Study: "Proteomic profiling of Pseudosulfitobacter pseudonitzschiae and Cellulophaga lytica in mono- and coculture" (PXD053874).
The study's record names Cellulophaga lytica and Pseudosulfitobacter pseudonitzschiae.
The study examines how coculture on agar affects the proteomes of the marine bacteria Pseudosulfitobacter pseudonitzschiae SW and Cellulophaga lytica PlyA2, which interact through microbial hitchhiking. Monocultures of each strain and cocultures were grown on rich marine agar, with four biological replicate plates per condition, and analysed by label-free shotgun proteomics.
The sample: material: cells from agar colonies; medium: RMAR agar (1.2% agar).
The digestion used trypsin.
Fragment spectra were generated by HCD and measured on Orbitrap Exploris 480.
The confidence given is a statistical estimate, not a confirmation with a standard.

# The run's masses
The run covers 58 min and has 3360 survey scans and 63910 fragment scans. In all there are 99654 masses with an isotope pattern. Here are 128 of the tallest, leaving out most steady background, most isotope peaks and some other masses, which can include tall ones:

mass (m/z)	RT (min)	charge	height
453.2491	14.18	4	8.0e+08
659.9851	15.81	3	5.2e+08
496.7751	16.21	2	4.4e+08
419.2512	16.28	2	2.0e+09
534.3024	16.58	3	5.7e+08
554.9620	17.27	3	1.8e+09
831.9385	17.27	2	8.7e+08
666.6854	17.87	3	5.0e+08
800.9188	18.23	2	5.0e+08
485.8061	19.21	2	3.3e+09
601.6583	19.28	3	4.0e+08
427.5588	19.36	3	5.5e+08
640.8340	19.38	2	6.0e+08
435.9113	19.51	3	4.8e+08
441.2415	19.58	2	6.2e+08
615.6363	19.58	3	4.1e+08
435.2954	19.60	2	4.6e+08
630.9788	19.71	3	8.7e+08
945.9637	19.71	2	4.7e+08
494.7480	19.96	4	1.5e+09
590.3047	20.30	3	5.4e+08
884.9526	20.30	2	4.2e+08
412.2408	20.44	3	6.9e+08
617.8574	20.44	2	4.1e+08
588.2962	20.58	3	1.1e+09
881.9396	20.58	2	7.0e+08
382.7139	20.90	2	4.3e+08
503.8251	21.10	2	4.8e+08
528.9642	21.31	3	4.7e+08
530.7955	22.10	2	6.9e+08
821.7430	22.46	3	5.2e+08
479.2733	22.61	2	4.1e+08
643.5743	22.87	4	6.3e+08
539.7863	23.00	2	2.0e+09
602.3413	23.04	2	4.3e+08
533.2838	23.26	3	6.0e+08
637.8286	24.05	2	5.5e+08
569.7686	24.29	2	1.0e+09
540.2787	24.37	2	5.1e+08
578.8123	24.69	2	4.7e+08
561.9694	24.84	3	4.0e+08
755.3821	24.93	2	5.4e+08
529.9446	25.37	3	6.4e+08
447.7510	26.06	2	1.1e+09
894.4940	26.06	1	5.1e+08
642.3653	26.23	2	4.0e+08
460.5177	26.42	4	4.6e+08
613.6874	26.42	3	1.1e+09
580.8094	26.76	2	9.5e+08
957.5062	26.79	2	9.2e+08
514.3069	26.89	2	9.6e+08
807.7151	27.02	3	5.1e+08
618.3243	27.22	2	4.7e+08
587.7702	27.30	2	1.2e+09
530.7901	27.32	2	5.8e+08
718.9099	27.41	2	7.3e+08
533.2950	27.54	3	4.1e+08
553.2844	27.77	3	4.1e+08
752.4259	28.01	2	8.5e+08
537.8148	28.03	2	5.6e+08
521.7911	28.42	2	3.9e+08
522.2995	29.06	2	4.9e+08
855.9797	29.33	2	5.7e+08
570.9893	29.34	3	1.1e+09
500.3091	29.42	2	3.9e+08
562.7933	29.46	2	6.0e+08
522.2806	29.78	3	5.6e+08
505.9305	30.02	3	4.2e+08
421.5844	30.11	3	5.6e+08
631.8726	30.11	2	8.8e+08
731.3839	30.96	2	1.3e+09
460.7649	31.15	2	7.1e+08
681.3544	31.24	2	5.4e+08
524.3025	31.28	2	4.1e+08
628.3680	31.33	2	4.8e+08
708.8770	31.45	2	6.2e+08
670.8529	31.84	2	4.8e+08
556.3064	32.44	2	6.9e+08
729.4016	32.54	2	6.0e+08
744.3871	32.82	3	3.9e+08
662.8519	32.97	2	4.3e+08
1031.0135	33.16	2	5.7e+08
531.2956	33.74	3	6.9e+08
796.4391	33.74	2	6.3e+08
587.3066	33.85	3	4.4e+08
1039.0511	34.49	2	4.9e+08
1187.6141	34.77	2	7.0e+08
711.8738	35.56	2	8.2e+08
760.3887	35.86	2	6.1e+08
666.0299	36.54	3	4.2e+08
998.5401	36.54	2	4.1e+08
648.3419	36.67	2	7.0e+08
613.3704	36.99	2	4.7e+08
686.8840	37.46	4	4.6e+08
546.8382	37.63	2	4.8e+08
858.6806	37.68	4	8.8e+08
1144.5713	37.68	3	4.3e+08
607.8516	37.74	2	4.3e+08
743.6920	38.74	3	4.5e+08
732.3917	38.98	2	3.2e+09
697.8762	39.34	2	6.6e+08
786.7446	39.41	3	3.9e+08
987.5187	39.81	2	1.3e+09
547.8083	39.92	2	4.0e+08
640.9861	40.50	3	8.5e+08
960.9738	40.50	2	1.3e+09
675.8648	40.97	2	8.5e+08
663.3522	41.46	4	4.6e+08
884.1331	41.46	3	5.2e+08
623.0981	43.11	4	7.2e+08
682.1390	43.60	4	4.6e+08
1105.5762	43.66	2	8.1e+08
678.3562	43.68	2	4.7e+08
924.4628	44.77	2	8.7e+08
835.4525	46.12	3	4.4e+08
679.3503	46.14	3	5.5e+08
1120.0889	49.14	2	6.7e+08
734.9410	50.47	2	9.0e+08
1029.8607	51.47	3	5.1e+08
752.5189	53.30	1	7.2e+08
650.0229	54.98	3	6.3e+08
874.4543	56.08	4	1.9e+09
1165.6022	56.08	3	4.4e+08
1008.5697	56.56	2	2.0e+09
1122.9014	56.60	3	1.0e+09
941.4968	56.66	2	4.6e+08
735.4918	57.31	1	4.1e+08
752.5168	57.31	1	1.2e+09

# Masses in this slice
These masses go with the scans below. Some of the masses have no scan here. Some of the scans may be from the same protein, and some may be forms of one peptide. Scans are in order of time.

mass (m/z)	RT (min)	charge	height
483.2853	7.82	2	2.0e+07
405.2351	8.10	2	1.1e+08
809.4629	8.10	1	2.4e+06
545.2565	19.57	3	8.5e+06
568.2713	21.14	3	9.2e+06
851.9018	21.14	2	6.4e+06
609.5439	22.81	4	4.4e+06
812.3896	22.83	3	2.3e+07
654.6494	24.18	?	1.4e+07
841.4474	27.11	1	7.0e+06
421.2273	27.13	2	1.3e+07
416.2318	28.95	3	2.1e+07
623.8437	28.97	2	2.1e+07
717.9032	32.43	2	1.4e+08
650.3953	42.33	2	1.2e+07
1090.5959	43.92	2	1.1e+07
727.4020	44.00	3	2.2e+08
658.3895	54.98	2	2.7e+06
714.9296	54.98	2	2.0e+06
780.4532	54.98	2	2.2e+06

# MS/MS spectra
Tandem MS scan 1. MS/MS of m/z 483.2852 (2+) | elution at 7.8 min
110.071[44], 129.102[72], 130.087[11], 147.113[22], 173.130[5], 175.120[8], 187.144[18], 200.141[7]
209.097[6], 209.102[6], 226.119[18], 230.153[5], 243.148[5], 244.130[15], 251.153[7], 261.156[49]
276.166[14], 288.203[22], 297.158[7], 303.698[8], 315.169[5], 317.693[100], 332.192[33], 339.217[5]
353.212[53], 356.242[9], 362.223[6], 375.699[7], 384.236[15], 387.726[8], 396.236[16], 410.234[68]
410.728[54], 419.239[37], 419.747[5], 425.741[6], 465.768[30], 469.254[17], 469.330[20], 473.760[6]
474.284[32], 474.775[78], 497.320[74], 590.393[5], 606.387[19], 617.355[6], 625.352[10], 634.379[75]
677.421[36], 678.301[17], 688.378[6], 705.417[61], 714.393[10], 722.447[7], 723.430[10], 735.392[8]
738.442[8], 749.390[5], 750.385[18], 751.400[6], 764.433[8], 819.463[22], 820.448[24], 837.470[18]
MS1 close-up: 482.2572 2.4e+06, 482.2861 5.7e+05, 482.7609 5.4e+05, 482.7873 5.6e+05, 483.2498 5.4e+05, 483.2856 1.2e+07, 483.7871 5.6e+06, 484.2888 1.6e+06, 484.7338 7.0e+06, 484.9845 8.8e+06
Identified fragments: 110.07 (immonium H) | 129.10 (y1-18) | 130.09 (y1-17) | 147.11 (y1) | 209.10 (internal-HA) | 243.15 (y2-18) | 244.13 (y2-17) | 251.15 (internal-IH) | 261.16 (y2) | 315.17 (y3-17) | 317.69 (b5^2) | 332.19 (y3) | 353.21 (b6^2) | 356.24 (a3) | 384.24 (b3) | 410.23 (b7^2) | 469.25 (y4) | 474.28 (parent-18^2) | 474.78 (parent-17^2) | 497.32 (b4) | 606.39 (a5) | 617.36 (b5-17) | 634.38 (b5) | 677.42 (a6) | 705.42 (b6) | 819.46 (b7)
Likeliest peptide: RNIIHANK 99%
Source protein: Small ribosomal subunit protein bS20 (rpsT, F0RGD7)

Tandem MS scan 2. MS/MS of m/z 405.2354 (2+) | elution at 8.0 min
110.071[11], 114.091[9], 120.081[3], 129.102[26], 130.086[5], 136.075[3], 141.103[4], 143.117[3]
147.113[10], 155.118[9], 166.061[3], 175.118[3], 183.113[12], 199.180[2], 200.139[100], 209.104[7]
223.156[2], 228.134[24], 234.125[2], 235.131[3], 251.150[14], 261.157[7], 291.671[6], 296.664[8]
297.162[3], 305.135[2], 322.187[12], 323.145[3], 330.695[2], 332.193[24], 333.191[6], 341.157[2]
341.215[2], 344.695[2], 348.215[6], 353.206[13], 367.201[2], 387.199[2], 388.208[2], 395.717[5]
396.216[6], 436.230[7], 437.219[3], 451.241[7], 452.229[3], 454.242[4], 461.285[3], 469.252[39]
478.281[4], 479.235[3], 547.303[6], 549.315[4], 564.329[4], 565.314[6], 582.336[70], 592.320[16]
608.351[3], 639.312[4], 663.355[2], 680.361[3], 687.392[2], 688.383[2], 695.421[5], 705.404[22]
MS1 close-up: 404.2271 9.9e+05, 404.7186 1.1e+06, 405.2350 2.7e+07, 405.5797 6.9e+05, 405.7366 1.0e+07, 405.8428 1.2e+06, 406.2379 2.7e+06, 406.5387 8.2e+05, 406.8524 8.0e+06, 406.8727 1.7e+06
Relative to scan 1, the neutral mass is about 156.10 Da lighter. Recurring here: scan 1's y1, y2, y3 and y4. Moved by the same mass: that scan's b3 to 228.13 (b2 here), b4 to 341.22 (b3 here), b5 to 478.28 (b4 here), b6 to 549.32 (b5 here), b7 to 663.36 (b6 here).
Identified fragments: 110.07 (immonium H) | 129.10 (y1-18) | 130.09 (y1-17) | 147.11 (y1) | 200.14 (a2) | 209.10 (internal-HA) | 223.16 (internal-IH-28) | 228.13 (b2) | 235.13 (y4^2) | 251.15 (internal-IH) | 261.16 (y2) | 291.67 (y5^2) | 322.19 (internal-IHA) | 323.15 (internal-HAN) | 332.19 (y3) | 341.22 (b3) | 348.22 (y6^2) | 436.23 (internal-IHAN) | 451.24 (y4-18) | 452.23 (y4-17) | 469.25 (y4) | 478.28 (b4) | 549.32 (b5) | 565.31 (y5-17) | 582.34 (y5) | 663.36 (b6) | 695.42 (y6)
Likeliest peptide: NIIHANK 99%
Source protein: Small ribosomal subunit protein bS20 (rpsT, F0RGD7)

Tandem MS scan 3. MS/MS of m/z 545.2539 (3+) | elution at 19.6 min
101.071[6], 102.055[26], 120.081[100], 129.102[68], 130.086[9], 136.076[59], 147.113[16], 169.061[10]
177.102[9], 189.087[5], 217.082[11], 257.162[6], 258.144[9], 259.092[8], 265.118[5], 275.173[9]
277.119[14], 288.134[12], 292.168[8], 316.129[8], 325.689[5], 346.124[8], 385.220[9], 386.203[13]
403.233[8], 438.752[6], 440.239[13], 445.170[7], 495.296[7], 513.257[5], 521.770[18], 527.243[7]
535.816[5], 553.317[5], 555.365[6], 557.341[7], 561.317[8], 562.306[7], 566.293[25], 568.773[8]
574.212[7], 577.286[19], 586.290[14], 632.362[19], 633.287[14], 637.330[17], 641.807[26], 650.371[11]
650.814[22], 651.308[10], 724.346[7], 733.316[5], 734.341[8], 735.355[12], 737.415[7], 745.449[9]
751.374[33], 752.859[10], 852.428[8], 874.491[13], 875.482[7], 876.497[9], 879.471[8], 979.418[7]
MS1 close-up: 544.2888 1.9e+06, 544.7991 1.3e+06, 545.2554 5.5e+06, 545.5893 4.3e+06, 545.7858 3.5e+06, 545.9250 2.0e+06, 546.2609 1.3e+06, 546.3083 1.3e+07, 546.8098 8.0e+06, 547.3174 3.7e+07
Identified fragments: 101.07 (immonium Q) | 102.06 (a1) | 120.08 (immonium F) | 129.10 (y1-18) | 130.09 (y1-17) | 136.08 (immonium Y) | 147.11 (y1) | 169.06 (b2-18) | 257.16 (y2-18) | 258.14 (y2-17) | 259.09 (internal-EE) | 275.17 (y2) | 277.12 (internal-FE) | 292.17 (internal-YK) | 316.13 (b3-18) | 385.22 (y3-18) | 386.20 (y3-17) | 403.23 (y3) | 440.24 (y7^2) | 445.17 (b4-18) | 513.26 (y8-17^2) | 521.77 (y8^2) | 566.29 (y4) | 574.21 (b5-18) | 577.29 (y9-18^2) | 586.29 (y9^2) | 637.33 (y5) | 641.81 (y10-18^2) | 650.81 (y10^2) | 724.35 (y11^2) | 734.34 (y6-17) | 751.37 (y6) | 752.86 (y12^2) | 879.47 (y7) | 979.42 (b8-18)
Likeliest peptide: EGFEEYKNAYQQK 99%
Source protein: UspA domain-containing protein (Celly_3058, F0RDD3)
Likely co-fragmented peptide: TDELAAETIK (2+, m/z 545.78): 217.08 (b2) | 346.12 (b3) | 632.36 (y6) | 745.45 (y7) | 874.49 (y8)

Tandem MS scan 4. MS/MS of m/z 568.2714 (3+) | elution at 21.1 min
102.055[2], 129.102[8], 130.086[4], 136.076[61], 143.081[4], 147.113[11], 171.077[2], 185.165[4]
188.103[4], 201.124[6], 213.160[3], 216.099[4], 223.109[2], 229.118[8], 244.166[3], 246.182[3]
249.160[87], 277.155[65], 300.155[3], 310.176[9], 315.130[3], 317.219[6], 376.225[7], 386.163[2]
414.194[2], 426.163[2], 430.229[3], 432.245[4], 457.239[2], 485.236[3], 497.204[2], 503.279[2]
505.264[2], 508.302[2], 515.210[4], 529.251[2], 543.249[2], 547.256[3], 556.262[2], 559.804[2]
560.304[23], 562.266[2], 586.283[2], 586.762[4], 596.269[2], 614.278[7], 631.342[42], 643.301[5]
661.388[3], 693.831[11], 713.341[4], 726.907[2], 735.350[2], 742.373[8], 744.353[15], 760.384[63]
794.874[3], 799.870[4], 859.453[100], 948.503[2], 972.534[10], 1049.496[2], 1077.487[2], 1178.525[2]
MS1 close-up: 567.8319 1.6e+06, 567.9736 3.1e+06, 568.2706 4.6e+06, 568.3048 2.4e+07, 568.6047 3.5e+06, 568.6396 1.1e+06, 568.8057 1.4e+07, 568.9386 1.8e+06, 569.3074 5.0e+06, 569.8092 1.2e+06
Identified fragments: 102.06 (immonium E) | 129.10 (y1-18) | 130.09 (y1-17) | 136.08 (immonium Y) | 147.11 (y1) | 188.10 (a2) | 216.10 (b2) | 310.18 (y2) | 529.25 (y8^2) | 562.27 (parent-18^3) | 586.76 (y9^2) | 643.30 (y10^2) | 693.83 (y11^2) | 735.35 (y12-18^2) | 744.35 (y12^2) | 794.87 (y13^2)
Likeliest peptide: NTTTLDREGFEEYK 99%
Source protein: UspA domain-containing protein (Celly_3058, F0RDD3)
Likely co-fragmented peptide: YLVEAGADAVK (2+, m/z 568.30): 246.18 (y2) | 277.16 (b2) | 317.22 (y3) | 376.23 (b3) | 432.25 (y4) | 503.28 (y5) | 505.26 (b4) | 560.30 (y6) | 631.34 (y7) | 760.38 (y8) | 859.45 (y9) | 972.53 (y10)

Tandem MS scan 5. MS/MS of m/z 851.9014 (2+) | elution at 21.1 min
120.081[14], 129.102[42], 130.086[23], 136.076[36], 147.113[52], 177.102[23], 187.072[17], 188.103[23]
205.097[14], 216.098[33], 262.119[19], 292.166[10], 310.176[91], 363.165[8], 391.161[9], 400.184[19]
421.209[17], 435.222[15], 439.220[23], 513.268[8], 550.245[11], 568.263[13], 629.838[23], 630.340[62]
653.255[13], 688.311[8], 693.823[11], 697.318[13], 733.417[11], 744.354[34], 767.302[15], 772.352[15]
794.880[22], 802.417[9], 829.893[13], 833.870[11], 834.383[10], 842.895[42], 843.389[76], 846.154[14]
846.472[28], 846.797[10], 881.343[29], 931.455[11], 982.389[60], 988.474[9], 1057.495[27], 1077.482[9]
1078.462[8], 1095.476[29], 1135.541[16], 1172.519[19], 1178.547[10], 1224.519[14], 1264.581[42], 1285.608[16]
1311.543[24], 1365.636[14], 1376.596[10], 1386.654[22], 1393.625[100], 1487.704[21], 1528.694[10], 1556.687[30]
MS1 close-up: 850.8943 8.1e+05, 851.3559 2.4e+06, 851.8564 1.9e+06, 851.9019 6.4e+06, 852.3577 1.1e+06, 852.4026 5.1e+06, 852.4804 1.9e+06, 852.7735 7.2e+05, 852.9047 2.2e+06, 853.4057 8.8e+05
The same neutral mass as scan 4, in a different charge state and at about the same time. Recurring here: scan 4's b2, y1, y2, y12^2 and y13^2.
Identified fragments: 120.08 (immonium F) | 129.10 (y1-18) | 130.09 (y1-17) | 136.08 (immonium Y) | 147.11 (y1) | 177.10 (internal-GF-28) | 187.07 (internal-EG) | 188.10 (a2) | 205.10 (internal-GF) | 216.10 (b2) | 292.17 (y2-18) | 310.18 (y2) | 400.18 (b4-18) | 421.21 (y3-18) | 439.22 (y3) | 513.27 (b5-18) | 568.26 (y4) | 688.31 (b12-18^2) | 697.32 (b12^2) | 744.35 (y12^2) | 772.35 (y6) | 794.88 (y13^2) | 842.90 (parent-18^2) | 843.39 (parent-17^2) | 931.46 (b8) | 988.47 (b9) | 1057.50 (y8) | 1135.54 (b10) | 1172.52 (y9) | 1264.58 (b11) | 1285.61 (y10) | 1365.64 (a12) | 1376.60 (b12-17) | 1386.65 (y11) | 1393.63 (b12) | 1487.70 (y12) | 1528.69 (a13) | 1556.69 (b13)
Likeliest peptide: NTTTLDREGFEEYK 99%
Source protein: UspA domain-containing protein (Celly_3058, F0RDD3)

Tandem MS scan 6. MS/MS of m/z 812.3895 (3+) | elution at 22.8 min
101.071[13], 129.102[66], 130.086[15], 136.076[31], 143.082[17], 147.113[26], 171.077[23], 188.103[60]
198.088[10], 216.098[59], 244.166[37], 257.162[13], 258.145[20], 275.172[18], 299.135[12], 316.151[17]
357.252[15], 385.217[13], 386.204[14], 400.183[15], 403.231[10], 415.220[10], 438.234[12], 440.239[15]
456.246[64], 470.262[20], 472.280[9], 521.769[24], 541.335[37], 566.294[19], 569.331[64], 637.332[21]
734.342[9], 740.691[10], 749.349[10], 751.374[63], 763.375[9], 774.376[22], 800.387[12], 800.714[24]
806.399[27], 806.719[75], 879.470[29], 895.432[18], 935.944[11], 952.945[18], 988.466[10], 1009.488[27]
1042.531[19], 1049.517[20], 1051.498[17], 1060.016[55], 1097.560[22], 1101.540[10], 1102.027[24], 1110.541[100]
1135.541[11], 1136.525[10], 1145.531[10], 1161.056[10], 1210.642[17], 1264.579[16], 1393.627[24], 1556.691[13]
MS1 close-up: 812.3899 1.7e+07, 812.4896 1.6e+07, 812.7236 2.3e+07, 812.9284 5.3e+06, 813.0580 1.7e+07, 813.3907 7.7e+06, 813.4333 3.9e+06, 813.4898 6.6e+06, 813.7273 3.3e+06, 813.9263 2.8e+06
Against scan 4, the neutral mass is about 732.35 Da heavier. Recurring here: that scan's b2 and y1. Moved by the same mass, divided by the ion's charge: that scan's y2 to 1042.53 (y8 here), y8^2 to 895.43 (y14^2 here), y9^2 to 952.95 (y15^2 here), y10^2 to 1009.49 (y16^2 here), y11^2 to 1060.02 (y17^2 here).
Identified fragments: 101.07 (immonium Q) | 129.10 (y1-18) | 130.09 (y1-17) | 136.08 (immonium Y) | 147.11 (y1) | 188.10 (a2) | 198.09 (b2-18) | 216.10 (b2) | 257.16 (y2-18) | 258.15 (y2-17) | 275.17 (y2) | 299.14 (b3-18) | 385.22 (y3-18) | 386.20 (y3-17) | 400.18 (b4-18) | 403.23 (y3) | 440.24 (y7^2) | 521.77 (y8^2) | 566.29 (y4) | 637.33 (y5) | 734.34 (y6-17) | 740.69 (y18^3) | 751.37 (y6) | 774.38 (y19^3) | 806.72 (parent-17^3) | 879.47 (y7) | 895.43 (y14^2) | 952.95 (y15^2) | 988.47 (b9) | 1009.49 (y16^2) | 1042.53 (y8) | 1051.50 (y17-17^2) | 1060.02 (y17^2) | 1102.03 (y18-17^2) | 1110.54 (y18^2) | 1135.54 (b10) | 1161.06 (y19^2) | 1264.58 (b11) | 1393.63 (b12) | 1556.69 (b13)
Likeliest peptide: NTTTLDREGFEEYKNAYQQK 99%
Source protein: UspA domain-containing protein (Celly_3058, F0RDD3)

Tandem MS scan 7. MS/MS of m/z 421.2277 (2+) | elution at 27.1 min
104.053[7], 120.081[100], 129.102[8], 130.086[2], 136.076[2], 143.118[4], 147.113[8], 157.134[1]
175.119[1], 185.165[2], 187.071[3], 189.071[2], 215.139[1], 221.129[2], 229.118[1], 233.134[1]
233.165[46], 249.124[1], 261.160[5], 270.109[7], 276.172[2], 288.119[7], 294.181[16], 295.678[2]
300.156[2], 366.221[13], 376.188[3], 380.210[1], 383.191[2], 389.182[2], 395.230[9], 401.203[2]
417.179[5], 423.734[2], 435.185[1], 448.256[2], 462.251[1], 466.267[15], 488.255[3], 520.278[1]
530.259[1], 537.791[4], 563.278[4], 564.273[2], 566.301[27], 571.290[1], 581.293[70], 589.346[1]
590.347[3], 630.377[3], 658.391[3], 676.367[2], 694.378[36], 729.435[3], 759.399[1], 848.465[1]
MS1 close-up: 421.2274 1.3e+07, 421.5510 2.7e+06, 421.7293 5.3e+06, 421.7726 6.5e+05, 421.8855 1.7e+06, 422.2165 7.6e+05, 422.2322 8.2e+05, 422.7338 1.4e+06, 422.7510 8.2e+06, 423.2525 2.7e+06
Identified fragments: 120.08 (immonium F) | 129.10 (y1-18) | 130.09 (y1-17) | 147.11 (y1) | 187.07 (internal-DA) | 221.13 (internal-TF-28) | 229.12 (internal-LD) | 233.17 (a2) | 249.12 (internal-TF) | 261.16 (b2) | 270.11 (internal-DAT-18) | 276.17 (y2-18) | 288.12 (internal-DAT) | 294.18 (y2) | 300.16 (internal-LDA) | 376.19 (b3) | 395.23 (y3) | 401.20 (internal-LDAT) | 435.19 (internal-DATF) | 448.26 (y4-18) | 466.27 (y4) | 530.26 (b5-18) | 563.28 (y5-18) | 581.29 (y5) | 676.37 (y6-18) | 694.38 (y6)
Likeliest peptide: FLDATFK 99%
Source protein: UspA domain-containing protein (Celly_3058, F0RDD3)

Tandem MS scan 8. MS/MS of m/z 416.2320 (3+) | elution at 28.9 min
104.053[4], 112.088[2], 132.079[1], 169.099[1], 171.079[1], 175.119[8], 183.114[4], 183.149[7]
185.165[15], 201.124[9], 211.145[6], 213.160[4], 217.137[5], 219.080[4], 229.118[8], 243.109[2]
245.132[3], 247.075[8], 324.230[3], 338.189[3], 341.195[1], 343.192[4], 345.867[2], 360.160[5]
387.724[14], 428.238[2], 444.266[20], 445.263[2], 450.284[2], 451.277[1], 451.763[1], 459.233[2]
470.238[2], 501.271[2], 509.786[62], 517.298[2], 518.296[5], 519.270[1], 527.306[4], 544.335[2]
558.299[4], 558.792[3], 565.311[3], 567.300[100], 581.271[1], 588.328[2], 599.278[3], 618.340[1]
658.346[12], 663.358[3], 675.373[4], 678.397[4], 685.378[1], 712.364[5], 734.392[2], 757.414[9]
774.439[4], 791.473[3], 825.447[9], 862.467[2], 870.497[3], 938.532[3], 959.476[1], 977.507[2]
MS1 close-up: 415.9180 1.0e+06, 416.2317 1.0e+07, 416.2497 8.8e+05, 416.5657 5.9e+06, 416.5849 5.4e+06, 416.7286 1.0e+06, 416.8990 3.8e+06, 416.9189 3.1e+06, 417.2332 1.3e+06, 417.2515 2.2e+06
Identified fragments: 104.05 (immonium M) | 112.09 (immonium R-17) | 175.12 (y1) | 185.17 (internal-LV-28) | 201.12 (a2) | 213.16 (internal-LV) | 217.14 (internal-ML-28) | 219.08 (internal-DM-28) | 229.12 (b2) | 245.13 (internal-ML) | 247.08 (internal-DM) | 338.19 (y5^2) | 360.16 (b3) | 387.72 (y6^2) | 428.24 (y3-17) | 444.27 (y7^2) | 445.26 (y3) | 501.27 (y8-17^2) | 509.79 (y8^2) | 527.31 (y4-17) | 544.34 (y4) | 558.30 (y9-18^2) | 558.79 (y9-17^2) | 567.30 (y9^2) | 658.35 (y5-17) | 675.37 (y5) | 757.41 (y6-17) | 774.44 (y6) | 870.50 (y7-17)
Likeliest peptide: IDMLVMVNRR 99%
Source protein: UspA domain-containing protein (Celly_3058, F0RDD3)

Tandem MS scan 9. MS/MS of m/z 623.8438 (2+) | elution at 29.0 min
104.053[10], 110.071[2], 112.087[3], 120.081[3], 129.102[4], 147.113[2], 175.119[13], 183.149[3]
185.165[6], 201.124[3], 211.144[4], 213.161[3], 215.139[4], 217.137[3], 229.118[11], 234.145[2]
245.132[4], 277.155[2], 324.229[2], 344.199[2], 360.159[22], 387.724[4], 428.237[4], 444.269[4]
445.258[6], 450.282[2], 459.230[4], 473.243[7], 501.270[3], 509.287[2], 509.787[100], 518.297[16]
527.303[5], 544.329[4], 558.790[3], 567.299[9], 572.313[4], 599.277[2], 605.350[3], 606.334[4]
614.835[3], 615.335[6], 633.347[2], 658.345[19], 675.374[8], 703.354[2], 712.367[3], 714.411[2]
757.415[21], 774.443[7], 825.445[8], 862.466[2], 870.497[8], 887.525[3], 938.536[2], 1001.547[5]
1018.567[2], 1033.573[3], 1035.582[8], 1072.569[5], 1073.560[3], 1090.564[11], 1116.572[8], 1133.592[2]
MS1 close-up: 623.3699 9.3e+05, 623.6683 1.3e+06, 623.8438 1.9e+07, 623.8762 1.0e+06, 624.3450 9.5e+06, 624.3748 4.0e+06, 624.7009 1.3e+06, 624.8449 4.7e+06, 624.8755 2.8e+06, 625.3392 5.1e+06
The same neutral mass as scan 8, at another charge and at about the same time. The peaks in common include that scan's y1, y4, y5, y6, y6^2, y7^2, y8^2 and y9^2.
Identified fragments: 104.05 (immonium M) | 112.09 (immonium R-17) | 175.12 (y1) | 185.17 (internal-LV-28) | 201.12 (a2) | 213.16 (internal-LV) | 217.14 (internal-ML-28) | 229.12 (b2) | 245.13 (internal-ML) | 344.20 (internal-MLV) | 360.16 (b3) | 387.72 (y6^2) | 428.24 (y3-17) | 444.27 (y7^2) | 459.23 (internal-DMLV) | 473.24 (b4) | 501.27 (y8-17^2) | 509.79 (y8^2) | 527.30 (y4-17) | 544.33 (y4) | 558.79 (y9-17^2) | 567.30 (y9^2) | 572.31 (b5) | 614.84 (parent-18^2) | 615.34 (parent-17^2) | 658.35 (y5-17) | 675.37 (y5) | 703.35 (b6) | 757.42 (y6-17) | 774.44 (y6) | 870.50 (y7-17) | 887.53 (y7) | 1001.55 (y8-17) | 1018.57 (y8) | 1072.57 (b9) | 1116.57 (y9-17) | 1133.59 (y9)
Likeliest peptide: IDMLVMVNRR 99%
Source protein: UspA domain-containing protein (Celly_3058, F0RDD3)

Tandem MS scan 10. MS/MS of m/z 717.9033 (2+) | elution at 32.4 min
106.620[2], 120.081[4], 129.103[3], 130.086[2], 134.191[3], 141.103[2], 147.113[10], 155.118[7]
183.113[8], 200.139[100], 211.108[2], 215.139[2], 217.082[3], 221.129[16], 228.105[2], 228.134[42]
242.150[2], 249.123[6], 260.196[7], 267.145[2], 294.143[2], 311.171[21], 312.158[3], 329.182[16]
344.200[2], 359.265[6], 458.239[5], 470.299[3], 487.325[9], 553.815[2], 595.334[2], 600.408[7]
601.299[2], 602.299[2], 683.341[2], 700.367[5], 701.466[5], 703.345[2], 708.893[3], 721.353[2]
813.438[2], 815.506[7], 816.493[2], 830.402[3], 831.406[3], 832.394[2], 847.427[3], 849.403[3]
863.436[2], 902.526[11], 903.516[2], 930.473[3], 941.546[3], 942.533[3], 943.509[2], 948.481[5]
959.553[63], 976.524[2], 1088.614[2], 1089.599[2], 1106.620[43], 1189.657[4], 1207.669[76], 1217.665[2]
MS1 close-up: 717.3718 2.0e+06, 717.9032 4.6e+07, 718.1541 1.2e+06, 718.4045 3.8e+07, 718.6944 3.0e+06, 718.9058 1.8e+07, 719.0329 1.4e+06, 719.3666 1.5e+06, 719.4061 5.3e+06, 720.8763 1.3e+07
Identified fragments: 120.08 (immonium F) | 129.10 (y1-18) | 130.09 (y1-17) | 147.11 (y1) | 200.14 (a2) | 211.11 (b2-17) | 215.14 (internal-IT) | 221.13 (internal-TF-28) | 228.13 (b2) | 242.15 (internal-LQ) | 249.12 (internal-TF) | 260.20 (y2) | 311.17 (b3-18) | 312.16 (b3-17) | 329.18 (b3) | 359.27 (y3) | 458.24 (b4-18) | 470.30 (y4-17) | 487.33 (y4) | 553.82 (y10^2) | 595.33 (y11-18^2) | 600.41 (y5) | 602.30 (b6-18) | 708.89 (parent-18^2) | 815.51 (y7) | 902.53 (y8) | 930.47 (b9-18) | 941.55 (y9-18) | 942.53 (y9-17) | 948.48 (b9) | 959.55 (y9) | 1088.61 (y10-18) | 1089.60 (y10-17) | 1106.62 (y10) | 1189.66 (y11-18) | 1207.67 (y11)
Likeliest peptide: NITFGSNTLQVIK 99%
Source protein: UspA domain-containing protein (Celly_3058, F0RDD3)

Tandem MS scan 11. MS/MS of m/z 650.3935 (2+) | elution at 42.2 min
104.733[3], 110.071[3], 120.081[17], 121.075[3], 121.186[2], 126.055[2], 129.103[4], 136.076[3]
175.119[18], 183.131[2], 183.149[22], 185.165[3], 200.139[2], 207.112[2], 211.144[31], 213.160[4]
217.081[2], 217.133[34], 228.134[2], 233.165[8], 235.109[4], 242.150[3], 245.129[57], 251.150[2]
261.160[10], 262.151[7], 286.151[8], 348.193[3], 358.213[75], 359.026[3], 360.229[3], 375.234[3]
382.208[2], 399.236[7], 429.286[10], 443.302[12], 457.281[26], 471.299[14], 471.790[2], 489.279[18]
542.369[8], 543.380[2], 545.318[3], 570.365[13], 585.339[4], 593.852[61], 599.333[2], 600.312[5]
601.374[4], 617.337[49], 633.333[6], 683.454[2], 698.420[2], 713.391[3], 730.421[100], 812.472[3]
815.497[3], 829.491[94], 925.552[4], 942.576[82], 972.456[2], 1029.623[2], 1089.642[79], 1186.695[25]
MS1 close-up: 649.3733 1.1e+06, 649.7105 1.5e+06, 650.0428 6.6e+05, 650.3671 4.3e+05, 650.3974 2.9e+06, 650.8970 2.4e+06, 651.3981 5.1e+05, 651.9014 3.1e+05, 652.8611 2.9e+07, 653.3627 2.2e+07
Identified fragments: 120.08 (immonium F) | 175.12 (y1) | 183.15 (a2) | 185.17 (internal-LV-28) | 200.14 (internal-NL-28) | 211.14 (b2) | 213.16 (internal-LV) | 217.13 (internal-PF-28) | 228.13 (internal-NL) | 233.17 (internal-FL-28) | 242.15 (internal-LQ) | 245.13 (internal-PF) | 261.16 (internal-FL) | 262.15 (y2) | 358.21 (b3) | 360.23 (internal-FLV) | 375.23 (y3) | 443.30 (a4) | 457.28 (internal-PFLV) | 471.30 (b4) | 471.79 (y8^2) | 489.28 (y4) | 542.37 (a5) | 570.37 (b5) | 585.34 (y10-17^2) | 593.85 (y10^2) | 600.31 (y5-17) | 617.34 (y5) | 683.45 (b6) | 698.42 (internal-PFLVLQ) | 713.39 (y6-17) | 730.42 (y6) | 829.49 (y7) | 925.55 (b8) | 942.58 (y8) | 1089.64 (y9) | 1186.70 (y10)
Likeliest peptide: IPFLVLQNLSR 99%
Source protein: UspA domain-containing protein (Celly_3058, F0RDD3)

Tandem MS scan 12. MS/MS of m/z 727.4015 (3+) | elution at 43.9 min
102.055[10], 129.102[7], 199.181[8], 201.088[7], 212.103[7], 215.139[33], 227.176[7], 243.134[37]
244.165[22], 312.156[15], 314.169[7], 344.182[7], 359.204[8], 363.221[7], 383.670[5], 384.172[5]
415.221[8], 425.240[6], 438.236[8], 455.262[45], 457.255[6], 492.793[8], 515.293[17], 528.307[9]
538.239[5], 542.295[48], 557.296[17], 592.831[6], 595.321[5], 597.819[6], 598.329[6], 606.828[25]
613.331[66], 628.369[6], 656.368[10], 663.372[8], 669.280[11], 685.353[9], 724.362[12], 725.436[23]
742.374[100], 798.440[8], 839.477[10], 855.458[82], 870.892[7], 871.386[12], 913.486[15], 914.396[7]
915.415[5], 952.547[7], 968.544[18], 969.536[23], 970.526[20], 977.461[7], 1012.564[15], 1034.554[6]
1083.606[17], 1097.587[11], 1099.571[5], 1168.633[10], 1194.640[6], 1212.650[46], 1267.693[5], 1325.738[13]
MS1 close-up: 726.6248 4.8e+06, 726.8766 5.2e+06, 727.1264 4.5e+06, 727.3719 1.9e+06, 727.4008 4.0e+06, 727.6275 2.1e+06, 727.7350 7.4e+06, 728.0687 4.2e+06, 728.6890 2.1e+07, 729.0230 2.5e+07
Identified fragments: 102.06 (immonium E) | 129.10 (y1-18) | 199.18 (internal-IL-28) | 201.09 (internal-AE) | 212.10 (internal-PN) | 215.14 (a2) | 227.18 (internal-IL) | 243.13 (b2) | 244.17 (y2) | 344.18 (b3) | 415.22 (b4) | 438.24 (y4-17) | 455.26 (y4) | 457.26 (b8^2) | 528.31 (b5) | 542.30 (y5) | 595.32 (y6-18) | 597.82 (b11-18^2) | 606.83 (b11^2) | 613.33 (y6) | 628.37 (a6) | 656.37 (b6) | 663.37 (b12^2) | 724.36 (y7-18) | 742.37 (y7) | 855.46 (y8) | 968.54 (y9) | 969.54 (y18^2) | 1012.56 (b9) | 1083.61 (b10) | 1097.59 (y10) | 1168.63 (y11) | 1194.64 (b11-18) | 1212.65 (b11) | 1267.69 (y12) | 1325.74 (b12)
Likeliest peptide: IETALQKEVAEILEASPNPK 99%
Source protein: UspA domain-containing protein (Celly_3058, F0RDD3)

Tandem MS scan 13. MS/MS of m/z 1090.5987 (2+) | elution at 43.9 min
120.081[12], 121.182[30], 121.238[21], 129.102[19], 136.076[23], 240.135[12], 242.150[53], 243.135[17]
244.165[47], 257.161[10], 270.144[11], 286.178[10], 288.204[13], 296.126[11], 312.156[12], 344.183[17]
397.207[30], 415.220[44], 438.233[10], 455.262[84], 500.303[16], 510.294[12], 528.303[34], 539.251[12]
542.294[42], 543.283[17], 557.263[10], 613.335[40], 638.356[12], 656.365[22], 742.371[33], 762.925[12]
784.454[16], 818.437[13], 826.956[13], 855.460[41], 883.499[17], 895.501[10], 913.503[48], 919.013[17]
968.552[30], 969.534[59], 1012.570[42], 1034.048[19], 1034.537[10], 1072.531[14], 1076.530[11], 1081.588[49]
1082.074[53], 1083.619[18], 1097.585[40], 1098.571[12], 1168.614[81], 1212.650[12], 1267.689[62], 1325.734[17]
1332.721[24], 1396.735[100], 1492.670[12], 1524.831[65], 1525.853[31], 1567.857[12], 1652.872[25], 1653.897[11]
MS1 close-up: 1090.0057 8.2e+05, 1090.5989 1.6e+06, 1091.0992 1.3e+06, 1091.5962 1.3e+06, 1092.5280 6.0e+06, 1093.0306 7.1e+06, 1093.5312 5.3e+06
Same neutral mass as scan 12, at another charge and at about the same time. Recurring here: scan 12's y6, y7, y8, y9, y10, y11, y12 and y18^2.
Identified fragments: 129.10 (y1-18) | 242.15 (internal-LQ) | 243.14 (b2) | 244.17 (y2) | 257.16 (internal-QK) | 286.18 (internal-TAL) | 344.18 (b3) | 397.21 (b4-18) | 415.22 (b4) | 438.23 (y4-17) | 455.26 (y4) | 510.29 (b5-18) | 528.30 (b5) | 542.29 (y5) | 613.34 (y6) | 638.36 (b6-18) | 656.37 (b6) | 742.37 (y7) | 762.93 (y14^2) | 784.45 (b7) | 818.44 (y15-17^2) | 826.96 (y15^2) | 855.46 (y8) | 883.50 (y16^2) | 895.50 (b8-18) | 913.50 (b8) | 919.01 (y17^2) | 968.55 (y9) | 969.53 (y18^2) | 1012.57 (b9) | 1034.05 (y19^2) | 1081.59 (parent-18^2) | 1082.07 (parent-17^2) | 1083.62 (b10) | 1097.59 (y10) | 1168.61 (y11) | 1212.65 (b11) | 1267.69 (y12) | 1325.73 (b12) | 1396.74 (y13) | 1524.83 (y14) | 1567.86 (b14) | 1652.87 (y15)
Likeliest peptide: IETALQKEVAEILEASPNPK 99%
Source protein: UspA domain-containing protein (Celly_3058, F0RDD3)

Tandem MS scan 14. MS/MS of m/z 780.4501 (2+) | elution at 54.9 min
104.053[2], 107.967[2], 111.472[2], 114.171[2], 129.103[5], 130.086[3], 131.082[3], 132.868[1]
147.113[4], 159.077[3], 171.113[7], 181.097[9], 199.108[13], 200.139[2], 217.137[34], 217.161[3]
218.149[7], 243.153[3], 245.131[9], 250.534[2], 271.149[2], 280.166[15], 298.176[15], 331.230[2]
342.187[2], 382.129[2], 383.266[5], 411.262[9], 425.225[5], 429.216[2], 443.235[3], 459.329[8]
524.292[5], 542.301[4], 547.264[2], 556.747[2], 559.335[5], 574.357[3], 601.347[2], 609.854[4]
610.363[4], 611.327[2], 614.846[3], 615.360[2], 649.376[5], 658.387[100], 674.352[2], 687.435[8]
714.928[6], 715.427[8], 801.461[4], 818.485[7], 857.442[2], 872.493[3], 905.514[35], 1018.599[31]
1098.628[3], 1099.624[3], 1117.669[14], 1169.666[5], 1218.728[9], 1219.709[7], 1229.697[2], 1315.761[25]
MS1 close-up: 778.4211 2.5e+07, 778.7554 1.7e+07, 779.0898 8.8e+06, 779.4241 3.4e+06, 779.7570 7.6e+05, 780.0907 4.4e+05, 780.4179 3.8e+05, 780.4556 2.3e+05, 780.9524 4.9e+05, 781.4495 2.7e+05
Identified fragments: 104.05 (immonium M) | 129.10 (y1-18) | 130.09 (y1-17) | 147.11 (y1) | 171.11 (internal-PT-28) | 181.10 (internal-PT-18) | 199.11 (internal-PT) | 200.14 (y2-18) | 217.14 (a2) | 218.15 (y2) | 245.13 (b2) | 280.17 (internal-PTV-18) | 298.18 (internal-PTV) | 331.23 (y3) | 342.19 (b3) | 411.26 (internal-LPTV) | 425.23 (b4-18) | 443.24 (b4) | 459.33 (y4) | 524.29 (b5-18) | 542.30 (b5) | 559.34 (y10^2) | 574.36 (y5) | 601.35 (y11-17^2) | 609.85 (y11^2) | 649.38 (y12-18^2) | 658.39 (y12^2) | 687.44 (y6) | 714.93 (y13^2) | 715.43 (y13^2 iso1) | 801.46 (y7-17) | 818.49 (y7) | 905.51 (y8) | 1018.60 (y9) | 1117.67 (y10) | 1218.73 (y11) | 1315.76 (y12)
Likeliest peptide: MLPTVISMLDKLAK 99%
Source protein: Small ribosomal subunit protein bS20 (rpsT, F0RGD7)

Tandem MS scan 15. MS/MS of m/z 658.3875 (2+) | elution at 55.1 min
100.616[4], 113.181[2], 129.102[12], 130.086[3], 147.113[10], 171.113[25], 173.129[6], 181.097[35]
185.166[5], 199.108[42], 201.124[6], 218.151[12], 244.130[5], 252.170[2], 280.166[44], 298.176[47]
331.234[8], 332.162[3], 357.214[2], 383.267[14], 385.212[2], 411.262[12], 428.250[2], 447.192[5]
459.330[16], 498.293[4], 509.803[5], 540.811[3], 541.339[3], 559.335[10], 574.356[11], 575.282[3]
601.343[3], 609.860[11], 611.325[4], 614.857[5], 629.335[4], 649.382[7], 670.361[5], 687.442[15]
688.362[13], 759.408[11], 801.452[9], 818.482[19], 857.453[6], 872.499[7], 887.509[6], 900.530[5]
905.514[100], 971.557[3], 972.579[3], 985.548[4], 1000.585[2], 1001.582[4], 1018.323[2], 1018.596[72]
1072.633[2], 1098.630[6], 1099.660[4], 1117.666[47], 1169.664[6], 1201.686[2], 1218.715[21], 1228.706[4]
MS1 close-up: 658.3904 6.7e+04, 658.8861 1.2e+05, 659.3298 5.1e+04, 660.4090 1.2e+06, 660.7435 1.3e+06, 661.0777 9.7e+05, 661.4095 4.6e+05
Against scan 14, this peptide measures about 244.13 Da lighter. The two peak together, so the shorter may have broken off the longer in the ion source. The peaks in common include that scan's y6, y7, y8, y9, y10, y10^2, y11 and y11^2. Shifted by that mass: that scan's b4 to 199.11 (b2 here), b5 to 298.18 (b3 here).
Identified fragments: 129.10 (y1-18) | 130.09 (y1-17) | 147.11 (y1) | 171.11 (a2) | 181.10 (b2-18) | 199.11 (b2) | 201.12 (y2-17) | 218.15 (y2) | 244.13 (internal-DK) | 280.17 (b3-18) | 298.18 (b3) | 331.23 (y3) | 332.16 (internal-ISM) | 357.21 (internal-LDK) | 383.27 (a4) | 411.26 (b4) | 428.25 (internal-DKLA) | 447.19 (internal-SMLD) | 459.33 (y4) | 498.29 (b5) | 509.80 (y9^2) | 540.81 (b10-18^2) | 559.34 (y10^2) | 574.36 (y5) | 601.34 (y11-17^2) | 609.86 (y11^2) | 611.33 (b6-18) | 629.34 (b6) | 649.38 (parent-18^2) | 687.44 (y6) | 801.45 (y7-17) | 818.48 (y7) | 857.45 (b8) | 887.51 (y8-18) | 905.51 (y8) | 985.55 (b9) | 1000.59 (y9-18) | 1018.60 (y9) | 1098.63 (b10) | 1099.66 (y10-18) | 1117.67 (y10) | 1169.66 (b11) | 1201.69 (y11-17) | 1218.72 (y11)
Likeliest peptide: PTVISMLDKLAK 99%
Source protein: Small ribosomal subunit protein bS20 (rpsT, F0RGD7)

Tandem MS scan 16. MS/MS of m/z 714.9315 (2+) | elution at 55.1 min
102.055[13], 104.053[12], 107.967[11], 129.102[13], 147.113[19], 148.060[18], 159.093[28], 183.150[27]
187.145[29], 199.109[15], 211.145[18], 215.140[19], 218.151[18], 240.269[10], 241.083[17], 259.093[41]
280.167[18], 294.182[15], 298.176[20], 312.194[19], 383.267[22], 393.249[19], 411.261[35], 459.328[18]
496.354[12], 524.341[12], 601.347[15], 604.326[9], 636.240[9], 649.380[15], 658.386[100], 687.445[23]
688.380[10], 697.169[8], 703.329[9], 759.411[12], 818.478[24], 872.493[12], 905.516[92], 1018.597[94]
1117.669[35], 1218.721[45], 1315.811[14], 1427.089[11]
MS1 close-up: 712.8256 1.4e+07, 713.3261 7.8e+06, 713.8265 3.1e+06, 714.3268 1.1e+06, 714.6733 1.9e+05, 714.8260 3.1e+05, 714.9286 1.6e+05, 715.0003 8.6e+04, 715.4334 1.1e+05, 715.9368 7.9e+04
Against scan 15, this peptide measures about 113.09 Da heavier. The two peak together, so the shorter may have broken off the longer in the ion source. The peaks in common include scan 15's y2, y4, y6, y7, y8, y9, y10 and y11. Shifted by that mass: that scan's b2 to 312.19 (b3 here), b3 to 411.26 (b4 here), b4 to 524.34 (b5 here).
Identified fragments: 104.05 (immonium M) | 129.10 (y1-18) | 147.11 (y1) | 183.15 (a2) | 199.11 (internal-PT) | 211.15 (b2) | 218.15 (y2) | 280.17 (internal-PTV-18) | 294.18 (b3-18) | 298.18 (internal-PTV) | 312.19 (b3) | 383.27 (a4) | 393.25 (b4-18) | 411.26 (b4) | 459.33 (y4) | 496.35 (a5) | 524.34 (b5) | 601.35 (y11-17^2) | 649.38 (y12-18^2) | 658.39 (y12^2) | 687.45 (y6) | 818.48 (y7) | 905.52 (y8) | 1018.60 (y9) | 1117.67 (y10) | 1218.72 (y11)
Likeliest peptide: LPTVISMLDKLAK 99%
Source protein: Small ribosomal subunit protein bS20 (rpsT, F0RGD7)

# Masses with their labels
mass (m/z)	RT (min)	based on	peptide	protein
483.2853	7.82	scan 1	RNIIHANK	rpsT
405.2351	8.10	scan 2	NIIHANK	rpsT
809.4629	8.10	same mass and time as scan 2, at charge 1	NIIHANK	rpsT
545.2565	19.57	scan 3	EGFEEYKNAYQQK	UspA domain-containing protein (F0RDD3)
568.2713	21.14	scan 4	NTTTLDREGFEEYK	UspA domain-containing protein (F0RDD3)
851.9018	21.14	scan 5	NTTTLDREGFEEYK	UspA domain-containing protein (F0RDD3)
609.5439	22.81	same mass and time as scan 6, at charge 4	NTTTLDREGFEEYKNAYQQK	UspA domain-containing protein (F0RDD3)
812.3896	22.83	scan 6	NTTTLDREGFEEYKNAYQQK	UspA domain-containing protein (F0RDD3)
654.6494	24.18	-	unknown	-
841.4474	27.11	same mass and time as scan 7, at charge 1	FLDATFK	UspA domain-containing protein (F0RDD3)
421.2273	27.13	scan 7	FLDATFK	UspA domain-containing protein (F0RDD3)
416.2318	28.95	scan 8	IDMLVMVNRR	UspA domain-containing protein (F0RDD3)
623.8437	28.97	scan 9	IDMLVMVNRR	UspA domain-containing protein (F0RDD3)
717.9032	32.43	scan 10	NITFGSNTLQVIK	UspA domain-containing protein (F0RDD3)
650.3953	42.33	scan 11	IPFLVLQNLSR	UspA domain-containing protein (F0RDD3)
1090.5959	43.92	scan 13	IETALQKEVAEILEASPNPK	UspA domain-containing protein (F0RDD3)
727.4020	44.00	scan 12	IETALQKEVAEILEASPNPK	UspA domain-containing protein (F0RDD3)
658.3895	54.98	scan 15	PTVISMLDKLAK	rpsT
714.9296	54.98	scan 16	LPTVISMLDKLAK	rpsT
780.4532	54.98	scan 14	MLPTVISMLDKLAK	rpsT

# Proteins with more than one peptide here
- Scans 1, 2, 14, 15 and 16: 5 peptides of Small ribosomal subunit protein bS20 (rpsT, F0RGD7). These scans cover residues 47-68 of its 83 residues.
- Scans 3, 4, 5, 6, 7, 8, 9, 10, 11, 12 and 13: 8 peptides of UspA domain-containing protein (Celly_3058, F0RDD3). These scans cover residues 45-84, 124-136, 207-213, 240-249 and 271-281 of its 281 residues.